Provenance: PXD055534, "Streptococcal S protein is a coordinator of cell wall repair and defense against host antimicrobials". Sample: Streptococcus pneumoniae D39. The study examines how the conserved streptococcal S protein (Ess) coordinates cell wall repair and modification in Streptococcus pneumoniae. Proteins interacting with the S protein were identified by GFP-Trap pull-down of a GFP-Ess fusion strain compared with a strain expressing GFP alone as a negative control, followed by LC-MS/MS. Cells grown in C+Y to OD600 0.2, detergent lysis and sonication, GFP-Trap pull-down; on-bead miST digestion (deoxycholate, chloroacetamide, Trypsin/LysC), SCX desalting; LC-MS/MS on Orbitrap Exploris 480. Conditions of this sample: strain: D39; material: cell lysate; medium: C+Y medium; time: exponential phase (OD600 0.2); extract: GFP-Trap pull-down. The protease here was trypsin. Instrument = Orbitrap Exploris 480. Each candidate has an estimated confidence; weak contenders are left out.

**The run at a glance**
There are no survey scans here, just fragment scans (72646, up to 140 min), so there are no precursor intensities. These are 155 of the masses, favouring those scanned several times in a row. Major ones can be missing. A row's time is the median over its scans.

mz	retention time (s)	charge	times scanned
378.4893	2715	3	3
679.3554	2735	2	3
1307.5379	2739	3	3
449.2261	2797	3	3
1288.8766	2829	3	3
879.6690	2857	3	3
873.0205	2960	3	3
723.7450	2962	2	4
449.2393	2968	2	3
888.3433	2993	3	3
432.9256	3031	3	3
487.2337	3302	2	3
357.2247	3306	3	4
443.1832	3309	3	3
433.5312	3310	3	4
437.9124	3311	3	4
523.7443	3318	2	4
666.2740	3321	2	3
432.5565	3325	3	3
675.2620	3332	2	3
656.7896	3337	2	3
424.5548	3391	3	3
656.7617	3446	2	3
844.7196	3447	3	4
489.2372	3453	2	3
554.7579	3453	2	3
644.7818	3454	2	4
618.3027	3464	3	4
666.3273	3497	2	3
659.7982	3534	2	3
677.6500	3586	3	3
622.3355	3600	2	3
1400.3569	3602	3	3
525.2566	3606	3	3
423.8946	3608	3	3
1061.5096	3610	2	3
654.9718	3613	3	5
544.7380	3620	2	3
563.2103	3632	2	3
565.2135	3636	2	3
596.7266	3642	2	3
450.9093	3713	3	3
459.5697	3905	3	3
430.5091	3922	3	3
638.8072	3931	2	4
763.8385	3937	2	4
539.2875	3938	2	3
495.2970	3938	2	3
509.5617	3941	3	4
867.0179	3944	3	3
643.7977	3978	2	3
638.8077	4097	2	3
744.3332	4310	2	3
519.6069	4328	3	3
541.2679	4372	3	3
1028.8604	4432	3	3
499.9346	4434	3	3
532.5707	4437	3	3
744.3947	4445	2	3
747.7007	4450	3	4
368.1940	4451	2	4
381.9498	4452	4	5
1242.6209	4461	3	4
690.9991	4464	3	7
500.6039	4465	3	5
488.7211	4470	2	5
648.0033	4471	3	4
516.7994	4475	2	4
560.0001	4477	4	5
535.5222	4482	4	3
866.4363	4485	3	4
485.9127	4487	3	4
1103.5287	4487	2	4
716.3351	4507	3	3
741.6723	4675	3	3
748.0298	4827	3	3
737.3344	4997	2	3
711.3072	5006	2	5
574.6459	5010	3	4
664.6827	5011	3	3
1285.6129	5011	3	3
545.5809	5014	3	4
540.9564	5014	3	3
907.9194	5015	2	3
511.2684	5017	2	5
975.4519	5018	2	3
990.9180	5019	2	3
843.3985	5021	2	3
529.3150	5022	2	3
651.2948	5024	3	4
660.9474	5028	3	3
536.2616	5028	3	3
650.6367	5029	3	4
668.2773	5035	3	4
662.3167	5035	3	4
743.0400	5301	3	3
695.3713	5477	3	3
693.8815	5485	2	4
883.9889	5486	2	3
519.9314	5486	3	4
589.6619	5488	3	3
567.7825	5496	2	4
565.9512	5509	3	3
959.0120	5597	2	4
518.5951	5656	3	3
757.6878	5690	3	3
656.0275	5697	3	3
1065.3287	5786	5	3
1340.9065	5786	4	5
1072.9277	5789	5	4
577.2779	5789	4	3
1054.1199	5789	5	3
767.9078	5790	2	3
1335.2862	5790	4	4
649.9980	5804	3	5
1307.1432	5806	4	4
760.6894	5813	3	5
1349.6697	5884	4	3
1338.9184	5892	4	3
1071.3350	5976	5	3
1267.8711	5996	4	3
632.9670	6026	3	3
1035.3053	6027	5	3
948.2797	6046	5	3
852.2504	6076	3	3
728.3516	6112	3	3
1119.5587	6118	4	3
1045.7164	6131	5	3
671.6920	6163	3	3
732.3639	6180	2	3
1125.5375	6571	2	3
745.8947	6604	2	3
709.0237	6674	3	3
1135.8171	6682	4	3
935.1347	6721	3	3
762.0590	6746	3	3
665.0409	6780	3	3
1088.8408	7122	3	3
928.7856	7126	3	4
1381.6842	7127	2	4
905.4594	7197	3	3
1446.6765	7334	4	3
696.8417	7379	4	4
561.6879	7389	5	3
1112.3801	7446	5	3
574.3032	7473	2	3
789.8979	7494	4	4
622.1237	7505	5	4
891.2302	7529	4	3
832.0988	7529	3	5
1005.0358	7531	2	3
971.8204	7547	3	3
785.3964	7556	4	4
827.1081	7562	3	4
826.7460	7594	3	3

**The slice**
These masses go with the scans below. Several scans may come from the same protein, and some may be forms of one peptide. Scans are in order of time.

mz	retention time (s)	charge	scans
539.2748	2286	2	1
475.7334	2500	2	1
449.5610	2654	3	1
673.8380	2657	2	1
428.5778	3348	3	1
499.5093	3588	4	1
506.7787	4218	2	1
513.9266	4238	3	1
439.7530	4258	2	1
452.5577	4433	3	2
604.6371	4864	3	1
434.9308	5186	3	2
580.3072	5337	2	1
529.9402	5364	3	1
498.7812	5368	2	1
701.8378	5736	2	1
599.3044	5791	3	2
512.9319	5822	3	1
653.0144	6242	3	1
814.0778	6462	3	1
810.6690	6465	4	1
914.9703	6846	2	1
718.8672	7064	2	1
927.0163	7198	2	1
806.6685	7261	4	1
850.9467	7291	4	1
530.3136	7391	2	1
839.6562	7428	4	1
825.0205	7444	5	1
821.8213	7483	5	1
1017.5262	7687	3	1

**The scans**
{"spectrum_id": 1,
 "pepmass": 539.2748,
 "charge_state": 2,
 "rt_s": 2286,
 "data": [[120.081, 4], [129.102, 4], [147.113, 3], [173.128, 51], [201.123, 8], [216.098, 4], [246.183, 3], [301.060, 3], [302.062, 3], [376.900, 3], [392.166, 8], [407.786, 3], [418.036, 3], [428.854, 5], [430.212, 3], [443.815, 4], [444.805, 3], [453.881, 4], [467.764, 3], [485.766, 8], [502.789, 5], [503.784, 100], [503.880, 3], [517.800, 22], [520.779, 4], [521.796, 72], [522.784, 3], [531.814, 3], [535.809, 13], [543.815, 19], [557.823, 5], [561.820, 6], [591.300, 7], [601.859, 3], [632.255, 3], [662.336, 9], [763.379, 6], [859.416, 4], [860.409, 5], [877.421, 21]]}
Peaks accounted for:
129.102: y(1)-H2O
147.113: y(1)
173.128: a(2)
201.123: b(2)
246.183: y(2)
430.212: y(8)-H2O++
591.300: y(5)
662.336: y(6)
763.379: y(7)
859.416: y(8)-H2O
860.409: y(8)-NH3
877.421: y(8)
Peptide: SINTASEEVK
How sure: 0.99
Protein: Gamma-glutamyl phosphate reductase (proA, Q04KZ2)

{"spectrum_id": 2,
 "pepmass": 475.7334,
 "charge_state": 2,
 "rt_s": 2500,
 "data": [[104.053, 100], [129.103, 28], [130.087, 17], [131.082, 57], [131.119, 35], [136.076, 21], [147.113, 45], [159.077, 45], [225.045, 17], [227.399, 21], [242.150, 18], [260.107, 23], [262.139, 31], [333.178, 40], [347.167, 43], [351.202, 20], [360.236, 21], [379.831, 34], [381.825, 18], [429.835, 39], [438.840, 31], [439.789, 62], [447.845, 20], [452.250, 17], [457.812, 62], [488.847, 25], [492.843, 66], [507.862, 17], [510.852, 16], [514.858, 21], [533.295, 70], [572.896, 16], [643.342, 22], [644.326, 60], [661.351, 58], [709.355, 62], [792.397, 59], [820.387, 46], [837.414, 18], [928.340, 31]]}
Peaks accounted for:
104.053: immonium M
129.103: y(1)-H2O
130.087: y(1)-NH3
131.082: a(2)
147.113: y(1)
159.077: b(2)
260.107: internal MQ
262.139: y(2)
333.178: y(3)
533.295: y(5)
643.342: y(6)-H2O
644.326: y(6)-NH3
661.351: y(6)
792.397: y(7)
Peptide: ASMQSIADK
How sure: 0.99
Protein: Peptidase T (pepT, Q04KS5)

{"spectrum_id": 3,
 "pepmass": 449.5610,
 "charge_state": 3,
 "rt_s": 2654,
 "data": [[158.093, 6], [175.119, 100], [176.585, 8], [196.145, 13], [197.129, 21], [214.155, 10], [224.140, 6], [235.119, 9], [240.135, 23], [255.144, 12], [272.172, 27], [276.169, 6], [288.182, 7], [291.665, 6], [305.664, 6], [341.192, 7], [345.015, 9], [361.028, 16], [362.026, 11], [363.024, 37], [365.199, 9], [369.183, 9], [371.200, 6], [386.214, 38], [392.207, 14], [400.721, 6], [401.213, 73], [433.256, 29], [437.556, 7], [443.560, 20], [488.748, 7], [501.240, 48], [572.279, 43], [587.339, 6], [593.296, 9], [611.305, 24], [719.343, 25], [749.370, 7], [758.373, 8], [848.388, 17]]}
Peaks accounted for:
158.093: y(1)-NH3
175.119: y(1)
214.155: a(2)
224.140: b(2)-H2O
255.144: y(2)-NH3
272.172: y(2)
305.664: b(5)-H2O++
369.183: y(3)-NH3
386.214: y(3)
443.560: precursor-H2O+++
488.748: y(8)++
501.240: y(4)
572.279: y(5)
611.305: b(5)-NH3
719.343: y(6)
758.373: b(6)-NH3
848.388: y(7)
Peptide: QIEKEFADNPR
How sure: 0.99
Protein: UPF0154 protein SPD_1662 (SPD_1662, Q04IS6)

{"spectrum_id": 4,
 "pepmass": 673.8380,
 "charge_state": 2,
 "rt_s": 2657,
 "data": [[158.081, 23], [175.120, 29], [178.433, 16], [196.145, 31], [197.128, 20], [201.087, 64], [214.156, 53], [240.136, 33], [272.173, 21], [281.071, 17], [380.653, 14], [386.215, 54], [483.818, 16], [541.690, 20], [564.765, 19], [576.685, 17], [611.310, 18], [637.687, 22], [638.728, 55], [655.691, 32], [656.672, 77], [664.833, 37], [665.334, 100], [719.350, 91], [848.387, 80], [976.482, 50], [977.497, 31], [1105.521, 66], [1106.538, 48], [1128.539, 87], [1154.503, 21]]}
The same neutral mass as scan 3, at another charge and at about the same time. Recurring here: that scan's y(1), y(2), y(3), y(6) and y(7).
Peaks accounted for:
175.120: y(1)
214.156: a(2)
272.173: y(2)
386.215: y(3)
611.310: b(5)-NH3
664.833: precursor-H2O++
665.334: precursor-NH3++
719.350: y(6)
848.387: y(7)
976.482: y(8)
1105.521: y(9)
Peptide: QIEKEFADNPR
How sure: 0.99
Protein: UPF0154 protein SPD_1662 (SPD_1662, Q04IS6)

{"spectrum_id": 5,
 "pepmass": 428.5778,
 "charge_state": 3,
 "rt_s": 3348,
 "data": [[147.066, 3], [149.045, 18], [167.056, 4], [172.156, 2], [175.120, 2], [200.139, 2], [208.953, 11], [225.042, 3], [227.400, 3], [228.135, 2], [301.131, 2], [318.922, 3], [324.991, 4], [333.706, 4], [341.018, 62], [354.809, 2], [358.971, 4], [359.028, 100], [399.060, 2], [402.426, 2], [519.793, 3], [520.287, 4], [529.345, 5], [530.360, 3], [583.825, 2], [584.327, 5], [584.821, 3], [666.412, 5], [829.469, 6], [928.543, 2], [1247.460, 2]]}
Peaks accounted for:
175.120: y(1)
200.139: a(2)
228.135: b(2)
333.706: y(5)++
520.287: y(8)-NH3++
529.345: y(4)
584.327: y(9)-NH3++
666.412: y(5)
829.469: y(6)
928.543: y(7)
Peptide: VQQVYHQIIR
How sure: 0.90
Protein: UPF0154 protein SPD_1662 (SPD_1662, Q04IS6)

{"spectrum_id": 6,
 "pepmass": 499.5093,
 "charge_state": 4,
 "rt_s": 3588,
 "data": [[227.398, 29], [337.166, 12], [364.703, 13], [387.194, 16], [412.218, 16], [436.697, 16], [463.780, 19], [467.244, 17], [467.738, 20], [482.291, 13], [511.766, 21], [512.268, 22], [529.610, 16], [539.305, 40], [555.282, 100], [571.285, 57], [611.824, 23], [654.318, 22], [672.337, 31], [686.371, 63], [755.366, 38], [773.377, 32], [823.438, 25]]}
Peaks accounted for:
387.194: b(7)++
412.218: y(7)++
467.738: y(8)-NH3++
482.291: y(4)
511.766: y(9)++
512.268: y(9)++ iso1
539.305: y(5)
555.282: y(10)++
571.285: b(5)
611.824: y(11)++
654.318: b(6)-H2O
672.337: b(6)
686.371: y(6)
755.366: b(7)-H2O
773.377: b(7)
823.438: y(7)
Peptide: ARDIDTTISAQHFGHAVR
How sure: 0.99
Protein: Probable nitronate monooxygenase (fabK, A0A0H2ZNM6)

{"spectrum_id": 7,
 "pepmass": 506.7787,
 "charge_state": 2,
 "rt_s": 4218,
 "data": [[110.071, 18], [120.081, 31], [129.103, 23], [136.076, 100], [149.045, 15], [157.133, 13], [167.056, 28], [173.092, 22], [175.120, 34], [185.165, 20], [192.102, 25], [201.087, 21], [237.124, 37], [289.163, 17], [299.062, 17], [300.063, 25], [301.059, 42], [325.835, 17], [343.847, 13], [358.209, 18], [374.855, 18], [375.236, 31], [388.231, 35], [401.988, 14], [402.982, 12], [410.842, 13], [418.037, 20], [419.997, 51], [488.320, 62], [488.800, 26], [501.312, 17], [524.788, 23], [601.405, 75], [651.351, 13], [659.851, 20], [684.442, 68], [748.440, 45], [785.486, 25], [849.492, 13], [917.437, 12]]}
Peaks accounted for:
136.076: immonium Y
175.120: y(1)
237.124: a(2)
358.209: y(3)-NH3
375.236: y(3)
488.320: y(4)
601.405: y(5)
684.442: y(6)-CH4SO
748.440: y(6)
785.486: y(7)-CH4SO
849.492: y(7)
Peptide: YTM[Oxidation]LLVTR
How sure: 0.99
Protein: Phosphate import ATP-binding protein PstB 1 (pstB1, P63373)

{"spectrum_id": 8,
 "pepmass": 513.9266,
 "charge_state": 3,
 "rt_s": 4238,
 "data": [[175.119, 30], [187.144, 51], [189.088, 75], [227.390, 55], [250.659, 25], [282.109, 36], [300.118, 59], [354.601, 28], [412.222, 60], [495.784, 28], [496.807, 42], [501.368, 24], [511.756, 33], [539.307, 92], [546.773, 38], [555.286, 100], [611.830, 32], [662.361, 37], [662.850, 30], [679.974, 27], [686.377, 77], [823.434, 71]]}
Relative to scan 6, this peptide measures about 455.25 Da lighter. The peaks in common include scan 6's y(5), y(6), y(7), y(7)++, y(10)++ and y(11)++.
Peaks accounted for:
175.119: y(1)
189.088: a(2)
300.118: b(3)-H2O
412.222: y(7)++
539.307: y(5)
546.773: y(10)-NH3++
555.286: y(10)++
611.830: y(11)++
686.377: y(6)
823.434: y(7)
Peptide: DTTISAQHFGHAVR
How sure: 0.99
Protein: Probable nitronate monooxygenase (fabK, A0A0H2ZNM6)

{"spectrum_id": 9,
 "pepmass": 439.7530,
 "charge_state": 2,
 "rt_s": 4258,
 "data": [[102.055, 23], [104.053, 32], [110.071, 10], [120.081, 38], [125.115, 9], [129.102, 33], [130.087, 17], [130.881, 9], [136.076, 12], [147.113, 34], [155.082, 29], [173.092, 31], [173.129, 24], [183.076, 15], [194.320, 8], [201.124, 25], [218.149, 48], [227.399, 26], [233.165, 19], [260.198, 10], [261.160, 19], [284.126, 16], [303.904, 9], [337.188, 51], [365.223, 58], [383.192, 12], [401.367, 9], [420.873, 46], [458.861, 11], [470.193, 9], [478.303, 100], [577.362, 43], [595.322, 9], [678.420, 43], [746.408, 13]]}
Peaks accounted for:
102.055: a(1)
120.081: immonium F
129.102: y(1)-H2O
130.087: y(1)-NH3
147.113: y(1)
173.092: a(2)
183.076: b(2)-H2O
201.124: y(2)-NH3
218.149: y(2)
233.165: internal LF-CO
261.160: internal LF
284.126: b(3)-H2O
365.223: y(3)
383.192: b(4)-H2O
478.303: y(4)
577.362: y(5)
678.420: y(6)
Peptide: EATVLFAK
How sure: 0.98
Protein: PTS system, fructose specific IIABC components (SPD_0773, A0A0H2ZN94)

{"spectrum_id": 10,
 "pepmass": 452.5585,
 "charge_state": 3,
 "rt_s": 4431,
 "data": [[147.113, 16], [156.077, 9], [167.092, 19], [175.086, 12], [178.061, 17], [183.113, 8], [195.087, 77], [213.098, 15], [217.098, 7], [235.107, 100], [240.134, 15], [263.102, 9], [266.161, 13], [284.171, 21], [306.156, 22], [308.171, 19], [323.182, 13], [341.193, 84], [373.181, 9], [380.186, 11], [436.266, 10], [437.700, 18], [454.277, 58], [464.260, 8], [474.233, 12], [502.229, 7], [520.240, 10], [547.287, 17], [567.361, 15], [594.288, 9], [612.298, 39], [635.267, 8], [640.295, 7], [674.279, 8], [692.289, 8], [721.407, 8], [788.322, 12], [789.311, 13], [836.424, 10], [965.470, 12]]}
Peaks accounted for:
147.113: y(1)
235.107: a(2)
263.102: b(2)
502.229: b(4)-H2O
520.240: b(4)
547.287: y(9)++
635.267: b(5)
836.424: y(7)
Peptide: DFEKDAFEARK
How sure: 0.40
Protein: Peptidase T (pepT, Q04KS5), if the peptide is right

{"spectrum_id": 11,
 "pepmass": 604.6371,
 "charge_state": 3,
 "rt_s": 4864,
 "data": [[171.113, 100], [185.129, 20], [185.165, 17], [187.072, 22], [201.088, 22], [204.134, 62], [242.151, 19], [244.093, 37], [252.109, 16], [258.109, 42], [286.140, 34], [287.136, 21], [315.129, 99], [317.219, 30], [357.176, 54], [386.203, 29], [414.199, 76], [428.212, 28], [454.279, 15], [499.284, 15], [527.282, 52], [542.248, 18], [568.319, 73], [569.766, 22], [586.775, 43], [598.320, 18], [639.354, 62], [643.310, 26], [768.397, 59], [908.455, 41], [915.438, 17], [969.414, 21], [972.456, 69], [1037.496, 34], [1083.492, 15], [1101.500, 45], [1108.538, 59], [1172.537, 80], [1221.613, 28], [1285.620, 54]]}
Peaks accounted for:
171.113: b(2)
185.129: internal IA
187.072: internal AD
201.088: internal AE
204.134: y(2)
242.151: b(3)
244.093: internal GAD
252.109: internal GGH
258.109: internal ADA
286.140: internal DAV
315.129: internal GADA
317.219: y(3)
357.176: b(4)
428.212: b(5)
454.279: y(4)
499.284: a(6)
527.282: b(6)
542.248: y(11)-H2O++
568.319: y(6)
586.775: y(12)++
639.354: y(7)
643.310: y(13)++
768.397: y(8)
908.455: y(10)-CH4SO
915.438: y(9)
972.456: y(10)
1037.496: y(11)-CH4SO
1083.492: y(11)-H2O
1101.500: y(11)
1108.538: y(12)-CH4SO
1172.537: y(12)
1221.613: y(13)-CH4SO
1285.620: y(13)
Peptide: IGADAVIAEGM[Oxidation]EAGGHIGK
How sure: 0.99
Protein: Probable nitronate monooxygenase (fabK, A0A0H2ZNM6)

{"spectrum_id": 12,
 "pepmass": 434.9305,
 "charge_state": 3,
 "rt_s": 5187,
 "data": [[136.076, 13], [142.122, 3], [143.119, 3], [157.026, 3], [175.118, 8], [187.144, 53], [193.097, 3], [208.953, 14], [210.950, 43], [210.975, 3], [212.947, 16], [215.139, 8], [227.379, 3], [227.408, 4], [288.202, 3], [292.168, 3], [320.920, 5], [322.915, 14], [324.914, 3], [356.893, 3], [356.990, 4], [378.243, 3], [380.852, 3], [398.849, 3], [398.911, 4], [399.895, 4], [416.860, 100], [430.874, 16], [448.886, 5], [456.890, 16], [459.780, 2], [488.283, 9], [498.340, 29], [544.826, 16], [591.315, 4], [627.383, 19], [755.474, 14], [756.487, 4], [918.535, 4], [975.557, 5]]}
Peaks accounted for:
136.076: immonium Y
175.118: y(1)
187.144: a(2)
215.139: b(2)
288.202: y(2)
378.243: y(6)++
459.780: y(7)++
488.283: y(8)++
498.340: y(4)
544.826: y(9)++
627.383: y(5)
755.474: y(6)
918.535: y(7)
975.557: y(8)
Peptide: TLLGYKEPLLR
How sure: 0.99
Protein: Phosphoglycerate mutase family protein (SPD_0870, A0A0H2ZQJ1)

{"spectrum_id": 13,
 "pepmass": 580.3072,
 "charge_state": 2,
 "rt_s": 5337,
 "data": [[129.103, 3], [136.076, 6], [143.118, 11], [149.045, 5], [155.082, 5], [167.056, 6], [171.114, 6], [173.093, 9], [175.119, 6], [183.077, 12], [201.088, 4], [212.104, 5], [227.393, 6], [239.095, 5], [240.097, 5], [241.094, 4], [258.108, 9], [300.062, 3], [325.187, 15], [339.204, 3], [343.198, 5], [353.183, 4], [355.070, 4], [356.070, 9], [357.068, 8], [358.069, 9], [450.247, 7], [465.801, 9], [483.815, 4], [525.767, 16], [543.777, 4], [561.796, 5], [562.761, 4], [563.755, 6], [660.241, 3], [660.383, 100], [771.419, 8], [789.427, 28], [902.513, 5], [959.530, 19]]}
Peaks accounted for:
143.118: internal GL-CO
171.114: internal GL
173.093: a(2)
175.119: y(1)
183.077: b(2)-H2O
201.088: b(2)
240.097: b(3)-H2O
258.108: b(3)
339.204: internal PIQ
353.183: b(4)-H2O
450.247: y(3)
660.383: y(5)
771.419: y(6)-H2O
789.427: y(6)
902.513: y(7)
959.530: y(8)
Peptide: EAGLEPIQFR
How sure: 0.99
Protein: Gamma-glutamyl phosphate reductase (proA, Q04KZ2)

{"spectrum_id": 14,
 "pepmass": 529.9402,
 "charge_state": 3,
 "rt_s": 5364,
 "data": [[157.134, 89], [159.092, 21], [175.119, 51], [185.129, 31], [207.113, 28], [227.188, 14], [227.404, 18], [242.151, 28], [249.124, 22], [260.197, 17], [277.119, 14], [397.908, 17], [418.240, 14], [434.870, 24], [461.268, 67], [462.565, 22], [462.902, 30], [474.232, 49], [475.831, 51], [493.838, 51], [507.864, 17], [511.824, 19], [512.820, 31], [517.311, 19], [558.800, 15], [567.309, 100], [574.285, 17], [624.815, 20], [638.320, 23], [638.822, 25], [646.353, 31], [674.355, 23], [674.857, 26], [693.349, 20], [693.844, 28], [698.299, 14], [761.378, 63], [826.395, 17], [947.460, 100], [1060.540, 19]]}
Peaks accounted for:
157.134: a(2)
159.092: immonium W
175.119: y(1)
185.129: b(2)
242.151: internal LQ
418.240: y(3)
474.232: y(7)++
517.311: y(4)
574.285: y(9)++
638.320: y(11)++
638.822: y(11)++ iso1
646.353: y(5)
693.349: y(12)-H2O++
693.844: y(12)-NH3++
761.378: y(6)
947.460: y(7)
1060.540: y(8)
Peptide: ALQGASIWDEVKDR
How sure: 0.99
Protein: Phosphate import ATP-binding protein PstB 1 (pstB1, P63373)

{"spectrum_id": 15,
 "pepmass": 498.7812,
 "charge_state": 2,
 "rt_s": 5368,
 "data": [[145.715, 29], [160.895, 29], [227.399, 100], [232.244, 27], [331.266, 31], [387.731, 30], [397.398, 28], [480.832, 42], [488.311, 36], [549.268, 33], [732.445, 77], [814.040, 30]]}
Peaks accounted for:
488.311: y(4)
732.445: y(6)
Peptide: YTMLLVTR
How sure: 0.90
Protein: Phosphate import ATP-binding protein PstB 1 (pstB1, P63373)

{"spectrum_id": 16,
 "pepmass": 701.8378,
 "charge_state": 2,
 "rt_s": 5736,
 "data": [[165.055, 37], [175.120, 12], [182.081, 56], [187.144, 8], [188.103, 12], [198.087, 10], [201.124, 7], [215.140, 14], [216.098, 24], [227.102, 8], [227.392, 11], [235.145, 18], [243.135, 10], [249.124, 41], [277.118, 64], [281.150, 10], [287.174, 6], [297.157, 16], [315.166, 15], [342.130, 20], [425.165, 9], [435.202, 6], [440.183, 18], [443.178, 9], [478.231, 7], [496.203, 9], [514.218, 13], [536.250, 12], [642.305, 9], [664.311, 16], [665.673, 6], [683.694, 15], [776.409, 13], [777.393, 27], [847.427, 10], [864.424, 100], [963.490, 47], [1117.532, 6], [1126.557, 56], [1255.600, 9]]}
Peaks accounted for:
175.120: y(1)
201.124: internal SL
249.124: a(2)
277.118: b(2)
435.202: y(3)
440.183: b(3)
536.250: y(4)
664.311: y(5)
777.393: y(6)
864.424: y(7)
963.490: y(8)
1126.557: y(9)
1255.600: y(10)
Peptide: FEYVSLQTMER
How sure: 0.99
Protein: Peptidase T (pepT, Q04KS5)

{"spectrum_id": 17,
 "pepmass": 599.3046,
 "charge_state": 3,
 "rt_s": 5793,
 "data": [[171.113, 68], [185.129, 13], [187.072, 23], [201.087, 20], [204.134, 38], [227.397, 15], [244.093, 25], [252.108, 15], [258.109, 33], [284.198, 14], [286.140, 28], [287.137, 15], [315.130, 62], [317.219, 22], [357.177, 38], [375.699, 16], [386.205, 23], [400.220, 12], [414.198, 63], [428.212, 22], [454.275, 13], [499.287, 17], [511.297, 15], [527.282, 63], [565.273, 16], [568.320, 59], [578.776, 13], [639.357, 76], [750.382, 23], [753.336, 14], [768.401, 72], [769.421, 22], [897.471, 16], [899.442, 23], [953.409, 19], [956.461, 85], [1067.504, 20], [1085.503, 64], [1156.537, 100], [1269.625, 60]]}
Compared with scan 11, the neutral mass is about 16.00 Da lighter. Recurring here: that scan's b(5), b(6), y(2), y(3), y(4), y(6), y(7) and y(8). Shifted by that mass, divided by the ion's charge: that scan's y(9) to 899.442, y(10) to 956.461, y(11) to 1085.503, y(12) to 1156.537, y(12)++ to 578.776.
Peaks accounted for:
171.113: b(2)
185.129: internal IA
187.072: internal AD
201.087: internal AE
204.134: y(2)
244.093: internal GAD
252.108: internal GGH
258.109: internal ADA
284.198: internal AVI
286.140: internal DAV
315.130: internal GADA
317.219: y(3)
357.177: b(4)
375.699: y(8)-H2O++
400.220: a(5)
428.212: b(5)
454.275: y(4)
499.287: a(6)
511.297: y(5)
527.282: b(6)
568.320: y(6)
578.776: y(12)++
639.357: y(7)
750.382: y(8)-H2O
768.401: y(8)
897.471: b(10)
899.442: y(9)
956.461: y(10)
1085.503: y(11)
1156.537: y(12)
1269.625: y(13)
Peptide: IGADAVIAEGMEAGGHIGK
How sure: 0.99
Protein: Probable nitronate monooxygenase (fabK, A0A0H2ZNM6)

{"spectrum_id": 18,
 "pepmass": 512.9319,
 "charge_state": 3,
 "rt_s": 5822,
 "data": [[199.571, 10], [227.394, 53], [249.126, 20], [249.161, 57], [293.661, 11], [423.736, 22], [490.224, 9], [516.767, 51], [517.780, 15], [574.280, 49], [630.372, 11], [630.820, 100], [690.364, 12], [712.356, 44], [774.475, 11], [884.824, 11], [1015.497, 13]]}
Peaks accounted for:
249.161: a(2)
423.736: y(7)++
516.767: y(9)++
574.280: y(10)++
630.820: y(11)++
690.364: y(6)
712.356: y(12)++
1015.497: y(9)-NH3
Peptide: LYLDADRIEAMAR
How sure: 0.99
Protein: Gamma-glutamyl phosphate reductase (proA, Q04KZ2)

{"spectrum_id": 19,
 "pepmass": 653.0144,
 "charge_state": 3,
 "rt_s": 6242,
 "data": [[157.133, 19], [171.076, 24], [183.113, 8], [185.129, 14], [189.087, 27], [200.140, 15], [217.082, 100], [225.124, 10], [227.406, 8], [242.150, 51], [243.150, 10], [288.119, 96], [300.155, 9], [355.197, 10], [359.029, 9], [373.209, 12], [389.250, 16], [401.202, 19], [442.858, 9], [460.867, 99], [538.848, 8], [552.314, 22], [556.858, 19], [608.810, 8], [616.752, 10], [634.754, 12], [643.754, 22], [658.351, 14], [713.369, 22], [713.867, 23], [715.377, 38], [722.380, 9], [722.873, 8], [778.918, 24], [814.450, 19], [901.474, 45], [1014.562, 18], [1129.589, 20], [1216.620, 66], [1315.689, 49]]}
Peaks accounted for:
157.133: internal AI-CO
185.129: internal AI
189.087: a(2)
217.082: b(2)
242.150: internal LQ
288.119: b(3)
300.155: internal DAI
373.209: a(4)
389.250: y(3)
401.202: b(4)
552.314: y(4)
608.810: y(10)++
658.351: y(11)++
713.369: y(12)-H2O++
713.867: y(12)-NH3++
715.377: y(5)
722.380: y(12)++
778.918: y(13)++
814.450: y(6)
901.474: y(7)
1014.562: y(8)
1129.589: y(9)
1216.620: y(10)
1315.689: y(11)
Peptide: TDAILQVSDLSVYYNKK
How sure: 0.99
Protein: Phosphate import ATP-binding protein PstB 1 (pstB1, P63373)

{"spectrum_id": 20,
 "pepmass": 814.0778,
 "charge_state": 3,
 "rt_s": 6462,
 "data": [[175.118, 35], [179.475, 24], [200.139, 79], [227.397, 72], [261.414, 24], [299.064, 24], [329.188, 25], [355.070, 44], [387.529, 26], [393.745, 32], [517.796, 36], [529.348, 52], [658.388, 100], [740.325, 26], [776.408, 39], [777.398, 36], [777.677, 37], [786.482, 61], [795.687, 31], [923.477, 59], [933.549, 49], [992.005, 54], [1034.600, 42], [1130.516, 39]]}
Peaks accounted for:
175.118: y(1)
200.139: a(2)
329.188: b(3)
393.745: y(7)++
517.796: y(9)++
529.348: y(5)
658.388: y(6)
786.482: y(7)
923.477: y(16)++
933.549: y(8)
992.005: y(17)++
1034.600: y(9)
1130.516: b(10)
Peptide: NLTEHGYVTDFETFKEGILAR
How sure: 0.99
Protein: PTS system, fructose specific IIABC components (SPD_0773, A0A0H2ZN94)

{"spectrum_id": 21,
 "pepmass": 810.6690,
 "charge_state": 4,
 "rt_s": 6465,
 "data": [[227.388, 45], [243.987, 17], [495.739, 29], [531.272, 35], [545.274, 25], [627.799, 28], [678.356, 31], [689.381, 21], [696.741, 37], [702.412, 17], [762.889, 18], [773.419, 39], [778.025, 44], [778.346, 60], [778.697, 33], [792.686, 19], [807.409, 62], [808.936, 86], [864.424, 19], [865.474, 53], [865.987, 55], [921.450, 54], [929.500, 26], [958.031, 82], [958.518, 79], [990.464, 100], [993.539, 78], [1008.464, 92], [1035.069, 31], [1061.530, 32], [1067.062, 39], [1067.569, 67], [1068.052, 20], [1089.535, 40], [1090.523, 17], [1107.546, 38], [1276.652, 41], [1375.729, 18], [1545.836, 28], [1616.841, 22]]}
Peaks accounted for:
495.739: b(11)-H2O++
531.272: y(9)++
545.274: b(12)-H2O++
627.799: b(13)++
678.356: b(7)
702.412: y(6)
773.419: y(14)++
807.409: b(8)
808.936: y(15)++
864.424: b(9)
865.474: y(16)++
921.450: b(10)
929.500: y(17)++
958.031: y(18)++
990.464: b(11)-H2O
993.539: y(19)++
1008.464: b(11)
1061.530: y(9)
1067.062: y(20)++
1067.569: y(20)++ iso1
1089.535: b(12)-H2O
1107.546: b(12)
1276.652: y(11)
1375.729: y(12)
1545.836: y(14)
Peptide: AVVHGDVEGGSVM[Oxidation]AGQIAGLVSKEETAEEILK
How sure: 0.99
Protein: Probable nitronate monooxygenase (fabK, A0A0H2ZNM6)

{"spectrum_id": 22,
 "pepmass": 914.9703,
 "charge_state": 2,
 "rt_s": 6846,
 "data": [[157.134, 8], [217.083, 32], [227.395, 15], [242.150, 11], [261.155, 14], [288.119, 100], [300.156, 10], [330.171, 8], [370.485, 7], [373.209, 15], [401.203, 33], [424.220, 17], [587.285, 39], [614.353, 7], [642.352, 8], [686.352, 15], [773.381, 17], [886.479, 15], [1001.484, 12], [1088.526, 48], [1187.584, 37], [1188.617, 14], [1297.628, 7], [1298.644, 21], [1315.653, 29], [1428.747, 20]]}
Against scan 19, this peptide measures about 128.10 Da lighter. Recurring here: scan 19's b(2), b(3) and b(4). Shifted by that mass: scan 19's y(3) to 261.155 (y(2) here), y(4) to 424.220 (y(3) here), y(5) to 587.285 (y(4) here), y(6) to 686.352 (y(5) here), y(7) to 773.381 (y(6) here).
Peaks accounted for:
217.083: b(2)
242.150: internal LQ
261.155: y(2)
288.119: b(3)
300.156: internal DAI
373.209: a(4)
401.203: b(4)
424.220: y(3)
587.285: y(4)
614.353: a(6)
642.352: b(6)
686.352: y(5)
773.381: y(6)
886.479: y(7)
1001.484: y(8)
1088.526: y(9)
1187.584: y(10)
1297.628: y(11)-H2O
1298.644: y(11)-NH3
1315.653: y(11)
1428.747: y(12)
Peptide: TDAILQVSDLSVYYNK
How sure: 0.99
Protein: Phosphate import ATP-binding protein PstB 1 (pstB1, P63373)

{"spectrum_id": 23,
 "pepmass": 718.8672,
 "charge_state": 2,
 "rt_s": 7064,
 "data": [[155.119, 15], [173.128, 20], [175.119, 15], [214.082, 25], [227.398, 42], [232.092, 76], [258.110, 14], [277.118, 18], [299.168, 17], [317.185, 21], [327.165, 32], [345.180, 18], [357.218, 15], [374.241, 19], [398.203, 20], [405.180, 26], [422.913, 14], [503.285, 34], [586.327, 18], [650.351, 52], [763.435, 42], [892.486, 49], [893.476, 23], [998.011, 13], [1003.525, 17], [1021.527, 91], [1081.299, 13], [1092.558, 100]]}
Peaks accounted for:
214.082: b(3)-H2O
232.092: b(3)
258.110: internal EQ
277.118: internal FE
317.185: a(4)
327.165: b(4)-H2O
345.180: b(4)
357.218: y(3)-NH3
374.241: y(3)
398.203: b(5)-H2O
405.180: internal FEQ
503.285: y(4)
650.351: y(5)
763.435: y(6)
892.486: y(7)
1003.525: y(8)-H2O
1021.527: y(8)
1092.558: y(9)
Peptide: SGSLAEEIFEQVK
How sure: 0.99
Protein: Arginine repressor (ahrC, A0A0B7LNR7)

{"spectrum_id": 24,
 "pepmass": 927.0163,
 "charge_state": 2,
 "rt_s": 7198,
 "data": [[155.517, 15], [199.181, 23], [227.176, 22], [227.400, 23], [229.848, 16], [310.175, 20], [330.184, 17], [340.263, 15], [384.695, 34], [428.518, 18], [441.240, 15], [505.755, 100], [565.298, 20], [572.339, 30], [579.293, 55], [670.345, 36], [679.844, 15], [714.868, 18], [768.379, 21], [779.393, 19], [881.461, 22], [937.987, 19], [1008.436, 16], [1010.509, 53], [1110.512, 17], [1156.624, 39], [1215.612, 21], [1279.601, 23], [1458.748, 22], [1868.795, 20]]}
Peaks accounted for:
199.181: a(2)
227.176: b(2)
340.263: b(3)
572.339: y(6)
670.345: y(7)-NH3
1156.624: y(12)
Peptide: IILLDEPTSALDPISAGK
How sure: 0.60
Protein: Phosphate import ATP-binding protein PstB 1 (pstB1, P63373), if the peptide is right
Another precursor seems to contribute: RDHM[Oxidation]VLLEFVTAAGITHGM[Oxidation]DELYK, 3+, precursor 926.79. Ions: y(2) 310.175, b(6) 768.379, b(7) 881.461, b(8) 1010.509, y(11) 1279.601

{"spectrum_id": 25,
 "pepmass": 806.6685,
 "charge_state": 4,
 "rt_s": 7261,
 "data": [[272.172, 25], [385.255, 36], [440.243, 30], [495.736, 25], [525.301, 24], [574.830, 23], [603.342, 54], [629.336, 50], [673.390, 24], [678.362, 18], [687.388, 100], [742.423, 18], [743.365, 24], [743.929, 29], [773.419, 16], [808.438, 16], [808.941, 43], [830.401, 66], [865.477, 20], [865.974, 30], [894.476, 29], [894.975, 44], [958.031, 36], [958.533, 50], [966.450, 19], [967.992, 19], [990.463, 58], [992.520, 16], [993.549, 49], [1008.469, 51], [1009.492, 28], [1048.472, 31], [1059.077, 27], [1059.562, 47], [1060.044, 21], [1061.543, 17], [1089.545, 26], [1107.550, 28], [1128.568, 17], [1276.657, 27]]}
Against scan 21, the neutral mass is about 16.00 Da lighter. Shared peaks include that scan's b(12), y(9), y(11), y(14)++, y(15)++, y(16)++, y(18)++ and y(19)++. Moved by the same mass, divided by the ion's charge: scan 21's y(20)++ to 1059.077.
Peaks accounted for:
495.736: b(11)-H2O++
678.362: b(7)
773.419: y(14)++
808.941: y(15)++
865.477: y(16)++
865.974: y(16)++ iso1
958.031: y(18)++
958.533: y(18)++ iso1
990.463: b(11)-H2O
993.549: y(19)++
1008.469: b(11)
1009.492: b(22)-NH3++
1059.077: y(20)++
1061.543: y(9)
1089.545: b(12)-H2O
1107.550: b(12)
1276.657: y(11)
Peptide: AVVHGDVEGGSVMAGQIAGLVSKEETAEEILK
How sure: 0.90
Protein: Probable nitronate monooxygenase (fabK, A0A0H2ZNM6)

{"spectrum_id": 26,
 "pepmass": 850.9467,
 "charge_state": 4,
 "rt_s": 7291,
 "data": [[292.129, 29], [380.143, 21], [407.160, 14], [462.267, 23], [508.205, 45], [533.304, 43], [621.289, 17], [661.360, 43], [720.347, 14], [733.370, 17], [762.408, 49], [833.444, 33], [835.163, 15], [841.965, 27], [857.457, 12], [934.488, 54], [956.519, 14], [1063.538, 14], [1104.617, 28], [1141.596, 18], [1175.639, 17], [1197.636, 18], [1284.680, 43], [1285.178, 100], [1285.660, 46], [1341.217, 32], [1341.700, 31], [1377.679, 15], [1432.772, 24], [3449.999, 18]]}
Peaks accounted for:
292.129: internal YQ
380.143: internal TDY
407.160: internal DYQ
462.267: y(4)
508.205: internal TDYQ
533.304: y(5)
661.360: y(6)
720.347: b(6)
762.408: y(7)
833.444: b(7)
841.965: y(16)++
934.488: y(9)
1063.538: y(29)+++
1104.617: y(11)
1141.596: y(21)++
1175.639: y(12)
1284.680: b(23)++
1285.178: b(23)++ iso1
1341.217: y(25)++
1377.679: b(12)
1432.772: y(14)
Peptide: LVTDYQIGTQEEIVEHLKEAGITATQATVSR
How sure: 0.99
Protein: Arginine repressor (ahrC, A0A0B7LNR7)

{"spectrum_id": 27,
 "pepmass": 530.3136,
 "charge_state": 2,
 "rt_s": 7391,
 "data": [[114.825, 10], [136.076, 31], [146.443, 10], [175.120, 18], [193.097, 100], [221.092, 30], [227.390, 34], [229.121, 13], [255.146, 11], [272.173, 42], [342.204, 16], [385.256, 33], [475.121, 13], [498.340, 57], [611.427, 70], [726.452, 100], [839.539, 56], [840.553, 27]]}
Peaks accounted for:
136.076: immonium Y
175.120: y(1)
193.097: a(2)
221.092: b(2)
229.121: internal LD
255.146: y(2)-NH3
272.173: y(2)
342.204: internal LDL
385.256: y(3)
498.340: y(4)
611.427: y(5)
726.452: y(6)
839.539: y(7)
Peptide: GYLDLLIPR
How sure: 0.99
Protein: Gamma-glutamyl phosphate reductase (proA, Q04KZ2)

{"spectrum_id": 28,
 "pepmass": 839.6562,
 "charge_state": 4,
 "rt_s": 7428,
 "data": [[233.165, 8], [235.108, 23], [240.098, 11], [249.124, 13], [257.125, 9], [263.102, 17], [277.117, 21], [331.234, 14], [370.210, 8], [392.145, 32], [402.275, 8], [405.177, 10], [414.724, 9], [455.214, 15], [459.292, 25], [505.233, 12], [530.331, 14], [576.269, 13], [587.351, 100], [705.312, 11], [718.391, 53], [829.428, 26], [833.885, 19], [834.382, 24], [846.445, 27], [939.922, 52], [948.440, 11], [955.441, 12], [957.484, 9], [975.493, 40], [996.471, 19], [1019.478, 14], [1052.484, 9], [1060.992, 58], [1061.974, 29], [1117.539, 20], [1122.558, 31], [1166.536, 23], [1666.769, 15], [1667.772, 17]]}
Peaks accounted for:
235.108: a(2)
249.124: internal FE-CO
257.125: internal GAGA
263.102: b(2)
277.117: internal FE
331.234: y(3)
392.145: b(3)
402.275: y(4)
405.177: internal FEQ
455.214: internal PDLE
459.292: y(5)
505.233: b(4)
530.331: y(6)
576.269: b(5)
587.351: y(7)
705.312: b(6)
718.391: y(8)
829.428: y(9)-NH3
833.885: b(14)++
834.382: b(14)++ iso1
846.445: y(9)
939.922: b(16)++
948.440: b(8)
957.484: y(10)-H2O
975.493: y(10)
996.471: b(17)++
1019.478: b(9)
1052.484: b(18)-NH3++
1060.992: b(18)++
1117.539: b(19)++
1122.558: y(11)
1166.536: b(10)
1666.769: b(14)
1667.772: b(14) iso1
Peptide: DFELAEKDAFKQEDPDLEIFEQMGAGALAK
How sure: 0.99
Protein: Probable nitronate monooxygenase (fabK, A0A0H2ZNM6)

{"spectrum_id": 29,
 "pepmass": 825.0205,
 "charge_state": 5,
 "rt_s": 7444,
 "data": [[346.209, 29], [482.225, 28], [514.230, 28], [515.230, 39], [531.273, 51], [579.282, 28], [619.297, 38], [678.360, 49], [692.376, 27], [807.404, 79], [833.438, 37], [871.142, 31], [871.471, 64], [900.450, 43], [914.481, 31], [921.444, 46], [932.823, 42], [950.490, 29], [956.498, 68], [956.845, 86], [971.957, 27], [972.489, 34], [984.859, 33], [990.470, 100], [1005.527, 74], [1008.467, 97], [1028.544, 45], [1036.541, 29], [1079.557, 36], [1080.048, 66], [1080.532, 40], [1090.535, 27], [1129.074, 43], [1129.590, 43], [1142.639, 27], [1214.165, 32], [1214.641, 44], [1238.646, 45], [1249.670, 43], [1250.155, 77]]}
Against scan 21, the neutral mass is about 881.42 Da heavier. Recurring here: that scan's b(7), b(8), b(10) and b(11). Shifted by that mass, divided by the ion's charge: that scan's y(15)++ to 1249.670 (y(23)++ here).
Peaks accounted for:
346.209: y(4)
579.282: b(6)
678.360: b(7)
692.376: y(12)++
807.404: b(8)
833.438: y(23)+++
871.142: y(24)+++
871.471: y(24)+++ iso1
900.450: y(8)
921.444: b(10)
932.823: y(26)+++
956.498: y(27)+++
990.470: b(11)-H2O
1005.527: y(28)+++
1008.467: b(11)
1028.544: y(9)
1079.557: y(19)++
1129.074: y(20)++
1249.670: y(23)++
Peptide: AVVHGDVEGGSVM[Oxidation]AGQIAGLVSKEETAEEILKDLYYGAAK
How sure: 0.90
Protein: Probable nitronate monooxygenase (fabK, A0A0H2ZNM6)

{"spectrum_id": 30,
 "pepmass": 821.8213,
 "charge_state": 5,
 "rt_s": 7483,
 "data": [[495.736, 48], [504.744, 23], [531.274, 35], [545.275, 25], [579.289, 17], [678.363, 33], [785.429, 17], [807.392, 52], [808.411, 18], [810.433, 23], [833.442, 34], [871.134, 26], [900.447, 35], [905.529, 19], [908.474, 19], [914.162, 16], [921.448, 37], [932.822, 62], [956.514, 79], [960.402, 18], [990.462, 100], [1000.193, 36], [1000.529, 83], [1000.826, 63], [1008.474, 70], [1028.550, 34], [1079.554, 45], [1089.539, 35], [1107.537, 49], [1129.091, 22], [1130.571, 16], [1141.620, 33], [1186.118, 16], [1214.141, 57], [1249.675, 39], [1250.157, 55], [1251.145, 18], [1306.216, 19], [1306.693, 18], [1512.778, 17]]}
Relative to scan 29, the neutral mass is about 16.00 Da lighter. Shared peaks include that scan's y(9), y(19)++, y(20)++, y(23)++, y(23)+++, y(24)+++, y(26)+++ and y(27)+++. Moved by the same mass, divided by the ion's charge: scan 29's y(28)+++ to 1000.193.
Peaks accounted for:
495.736: b(11)-H2O++
504.744: b(11)++
545.275: b(12)-H2O++
579.289: b(6)
678.363: b(7)
785.429: y(7)
807.392: b(8)
833.442: y(23)+++
871.134: y(24)+++
900.447: y(8)
921.448: b(10)
932.822: y(26)+++
956.514: y(27)+++
990.462: b(11)-H2O
1000.193: y(28)+++
1000.529: y(28)+++ iso1
1008.474: b(11)
1028.550: y(9)
1079.554: y(19)++
1089.539: b(12)-H2O
1107.537: b(12)
1129.091: y(20)++
1141.620: y(10)
1214.141: y(22)++
1249.675: y(23)++
1306.216: y(24)++
1512.778: y(13)
Peptide: AVVHGDVEGGSVMAGQIAGLVSKEETAEEILKDLYYGAAK
How sure: 0.90
Protein: Probable nitronate monooxygenase (fabK, A0A0H2ZNM6)

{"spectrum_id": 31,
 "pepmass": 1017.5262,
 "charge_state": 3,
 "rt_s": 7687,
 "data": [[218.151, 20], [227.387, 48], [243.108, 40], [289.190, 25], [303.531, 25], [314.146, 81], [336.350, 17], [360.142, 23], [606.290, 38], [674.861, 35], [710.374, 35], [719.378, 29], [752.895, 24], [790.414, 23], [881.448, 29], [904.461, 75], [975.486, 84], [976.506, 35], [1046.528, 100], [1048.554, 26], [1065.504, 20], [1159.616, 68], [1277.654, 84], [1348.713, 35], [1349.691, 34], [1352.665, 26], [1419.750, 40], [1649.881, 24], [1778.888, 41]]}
Peaks accounted for:
218.151: y(2)
243.108: b(2)
289.190: y(3)
314.146: b(3)
360.142: internal TEE
606.290: y(6)
674.861: b(13)++
710.374: b(14)++
719.378: y(7)
790.414: y(8)
904.461: y(9)
975.486: y(10)
1046.528: y(11)
1065.504: b(10)
1159.616: y(12)
1277.654: b(12)
1348.713: b(13)
1419.750: b(14)
1778.888: b(17)
Peptide: NQALLAMADHLVAATEEILAANALDMAAAK
How sure: 0.99
Protein: Gamma-glutamyl phosphate reductase (proA, Q04KZ2)

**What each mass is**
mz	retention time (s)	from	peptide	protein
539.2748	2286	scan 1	SINTASEEVK	proA
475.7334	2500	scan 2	ASMQSIADK	pepT
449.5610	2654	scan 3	QIEKEFADNPR	SPD_1662
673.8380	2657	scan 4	QIEKEFADNPR	SPD_1662
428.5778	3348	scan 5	VQQVYHQIIR	SPD_1662
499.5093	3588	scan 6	ARDIDTTISAQHFGHAVR	fabK
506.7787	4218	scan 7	YTM[Oxidation]LLVTR	pstB1
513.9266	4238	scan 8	DTTISAQHFGHAVR	fabK
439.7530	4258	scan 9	EATVLFAK	PTS system, fructose specific IIABC components (A0A0H2ZN94)
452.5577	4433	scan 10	DFEKDAFEARK (only a guess)	pepT, if the peptide is right
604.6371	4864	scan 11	IGADAVIAEGM[Oxidation]EAGGHIGK	fabK
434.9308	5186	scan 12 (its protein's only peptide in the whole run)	TLLGYKEPLLR	Phosphoglycerate mutase family protein (A0A0H2ZQJ1) (rests on one peptide)
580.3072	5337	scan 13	EAGLEPIQFR	proA
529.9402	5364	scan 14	ALQGASIWDEVKDR	pstB1
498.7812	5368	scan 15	YTMLLVTR	pstB1
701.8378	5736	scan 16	FEYVSLQTMER	pepT
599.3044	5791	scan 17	IGADAVIAEGMEAGGHIGK	fabK
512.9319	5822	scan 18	LYLDADRIEAMAR	proA
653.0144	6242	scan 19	TDAILQVSDLSVYYNKK	pstB1
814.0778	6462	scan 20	NLTEHGYVTDFETFKEGILAR	PTS system, fructose specific IIABC components (A0A0H2ZN94)
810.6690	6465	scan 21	AVVHGDVEGGSVM[Oxidation]AGQIAGLVSKEETAEEILK	fabK
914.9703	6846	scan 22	TDAILQVSDLSVYYNK	pstB1
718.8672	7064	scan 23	SGSLAEEIFEQVK	ahrC
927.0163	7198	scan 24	IILLDEPTSALDPISAGK (uncertain)	pstB1, if the peptide is right
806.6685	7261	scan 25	AVVHGDVEGGSVMAGQIAGLVSKEETAEEILK	fabK
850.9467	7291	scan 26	LVTDYQIGTQEEIVEHLKEAGITATQATVSR	ahrC
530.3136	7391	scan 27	GYLDLLIPR	proA
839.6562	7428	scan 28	DFELAEKDAFKQEDPDLEIFEQMGAGALAK	fabK
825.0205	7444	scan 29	AVVHGDVEGGSVM[Oxidation]AGQIAGLVSKEETAEEILKDLYYGAAK	fabK
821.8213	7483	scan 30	AVVHGDVEGGSVMAGQIAGLVSKEETAEEILKDLYYGAAK	fabK
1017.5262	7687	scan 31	NQALLAMADHLVAATEEILAANALDMAAAK	proA

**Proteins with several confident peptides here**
- Scans 1, 13, 18, 27 and 31: 5 peptides of Gamma-glutamyl phosphate reductase (proA, Q04KZ2). These scans cover residues 17-56, 67-79, 193-201 and 284-293 of its 420 residues.
- Scans 2 and 16: 2 peptides of Peptidase T (pepT, Q04KS5). These scans cover residues 295-303 and 384-394 of its 406 residues. Scan 10 may belong here too.
- Scans 3, 4 and 5: 2 peptides of UPF0154 protein SPD_1662 (SPD_1662, Q04IS6). These scans cover residues 28-38 and 60-69 of its 82 residues.
- Scans 6, 8, 11, 17, 21, 25, 28, 29 and 30: 6 peptides of Probable nitronate monooxygenase (fabK, A0A0H2ZNM6). These scans cover residues 129-147, 213-230 and 239-308 of its 324 residues.
- Scans 7, 14, 15, 19 and 22: 4 peptides of Phosphate import ATP-binding protein PstB 1 (pstB1, P63373). These scans cover residues 2-18, 128-141 and 198-205 of its 252 residues. Scan 24 may belong here too.
- Scans 9 and 20: 2 peptides of PTS system, fructose specific IIABC components (SPD_0773, A0A0H2ZN94). These scans cover residues 31-51 and 75-82 of its 650 residues.
- Scans 23 and 26: 2 peptides of Arginine repressor (ahrC, A0A0B7LNR7). These scans cover residues 13-43 and 129-141 of its 143 residues.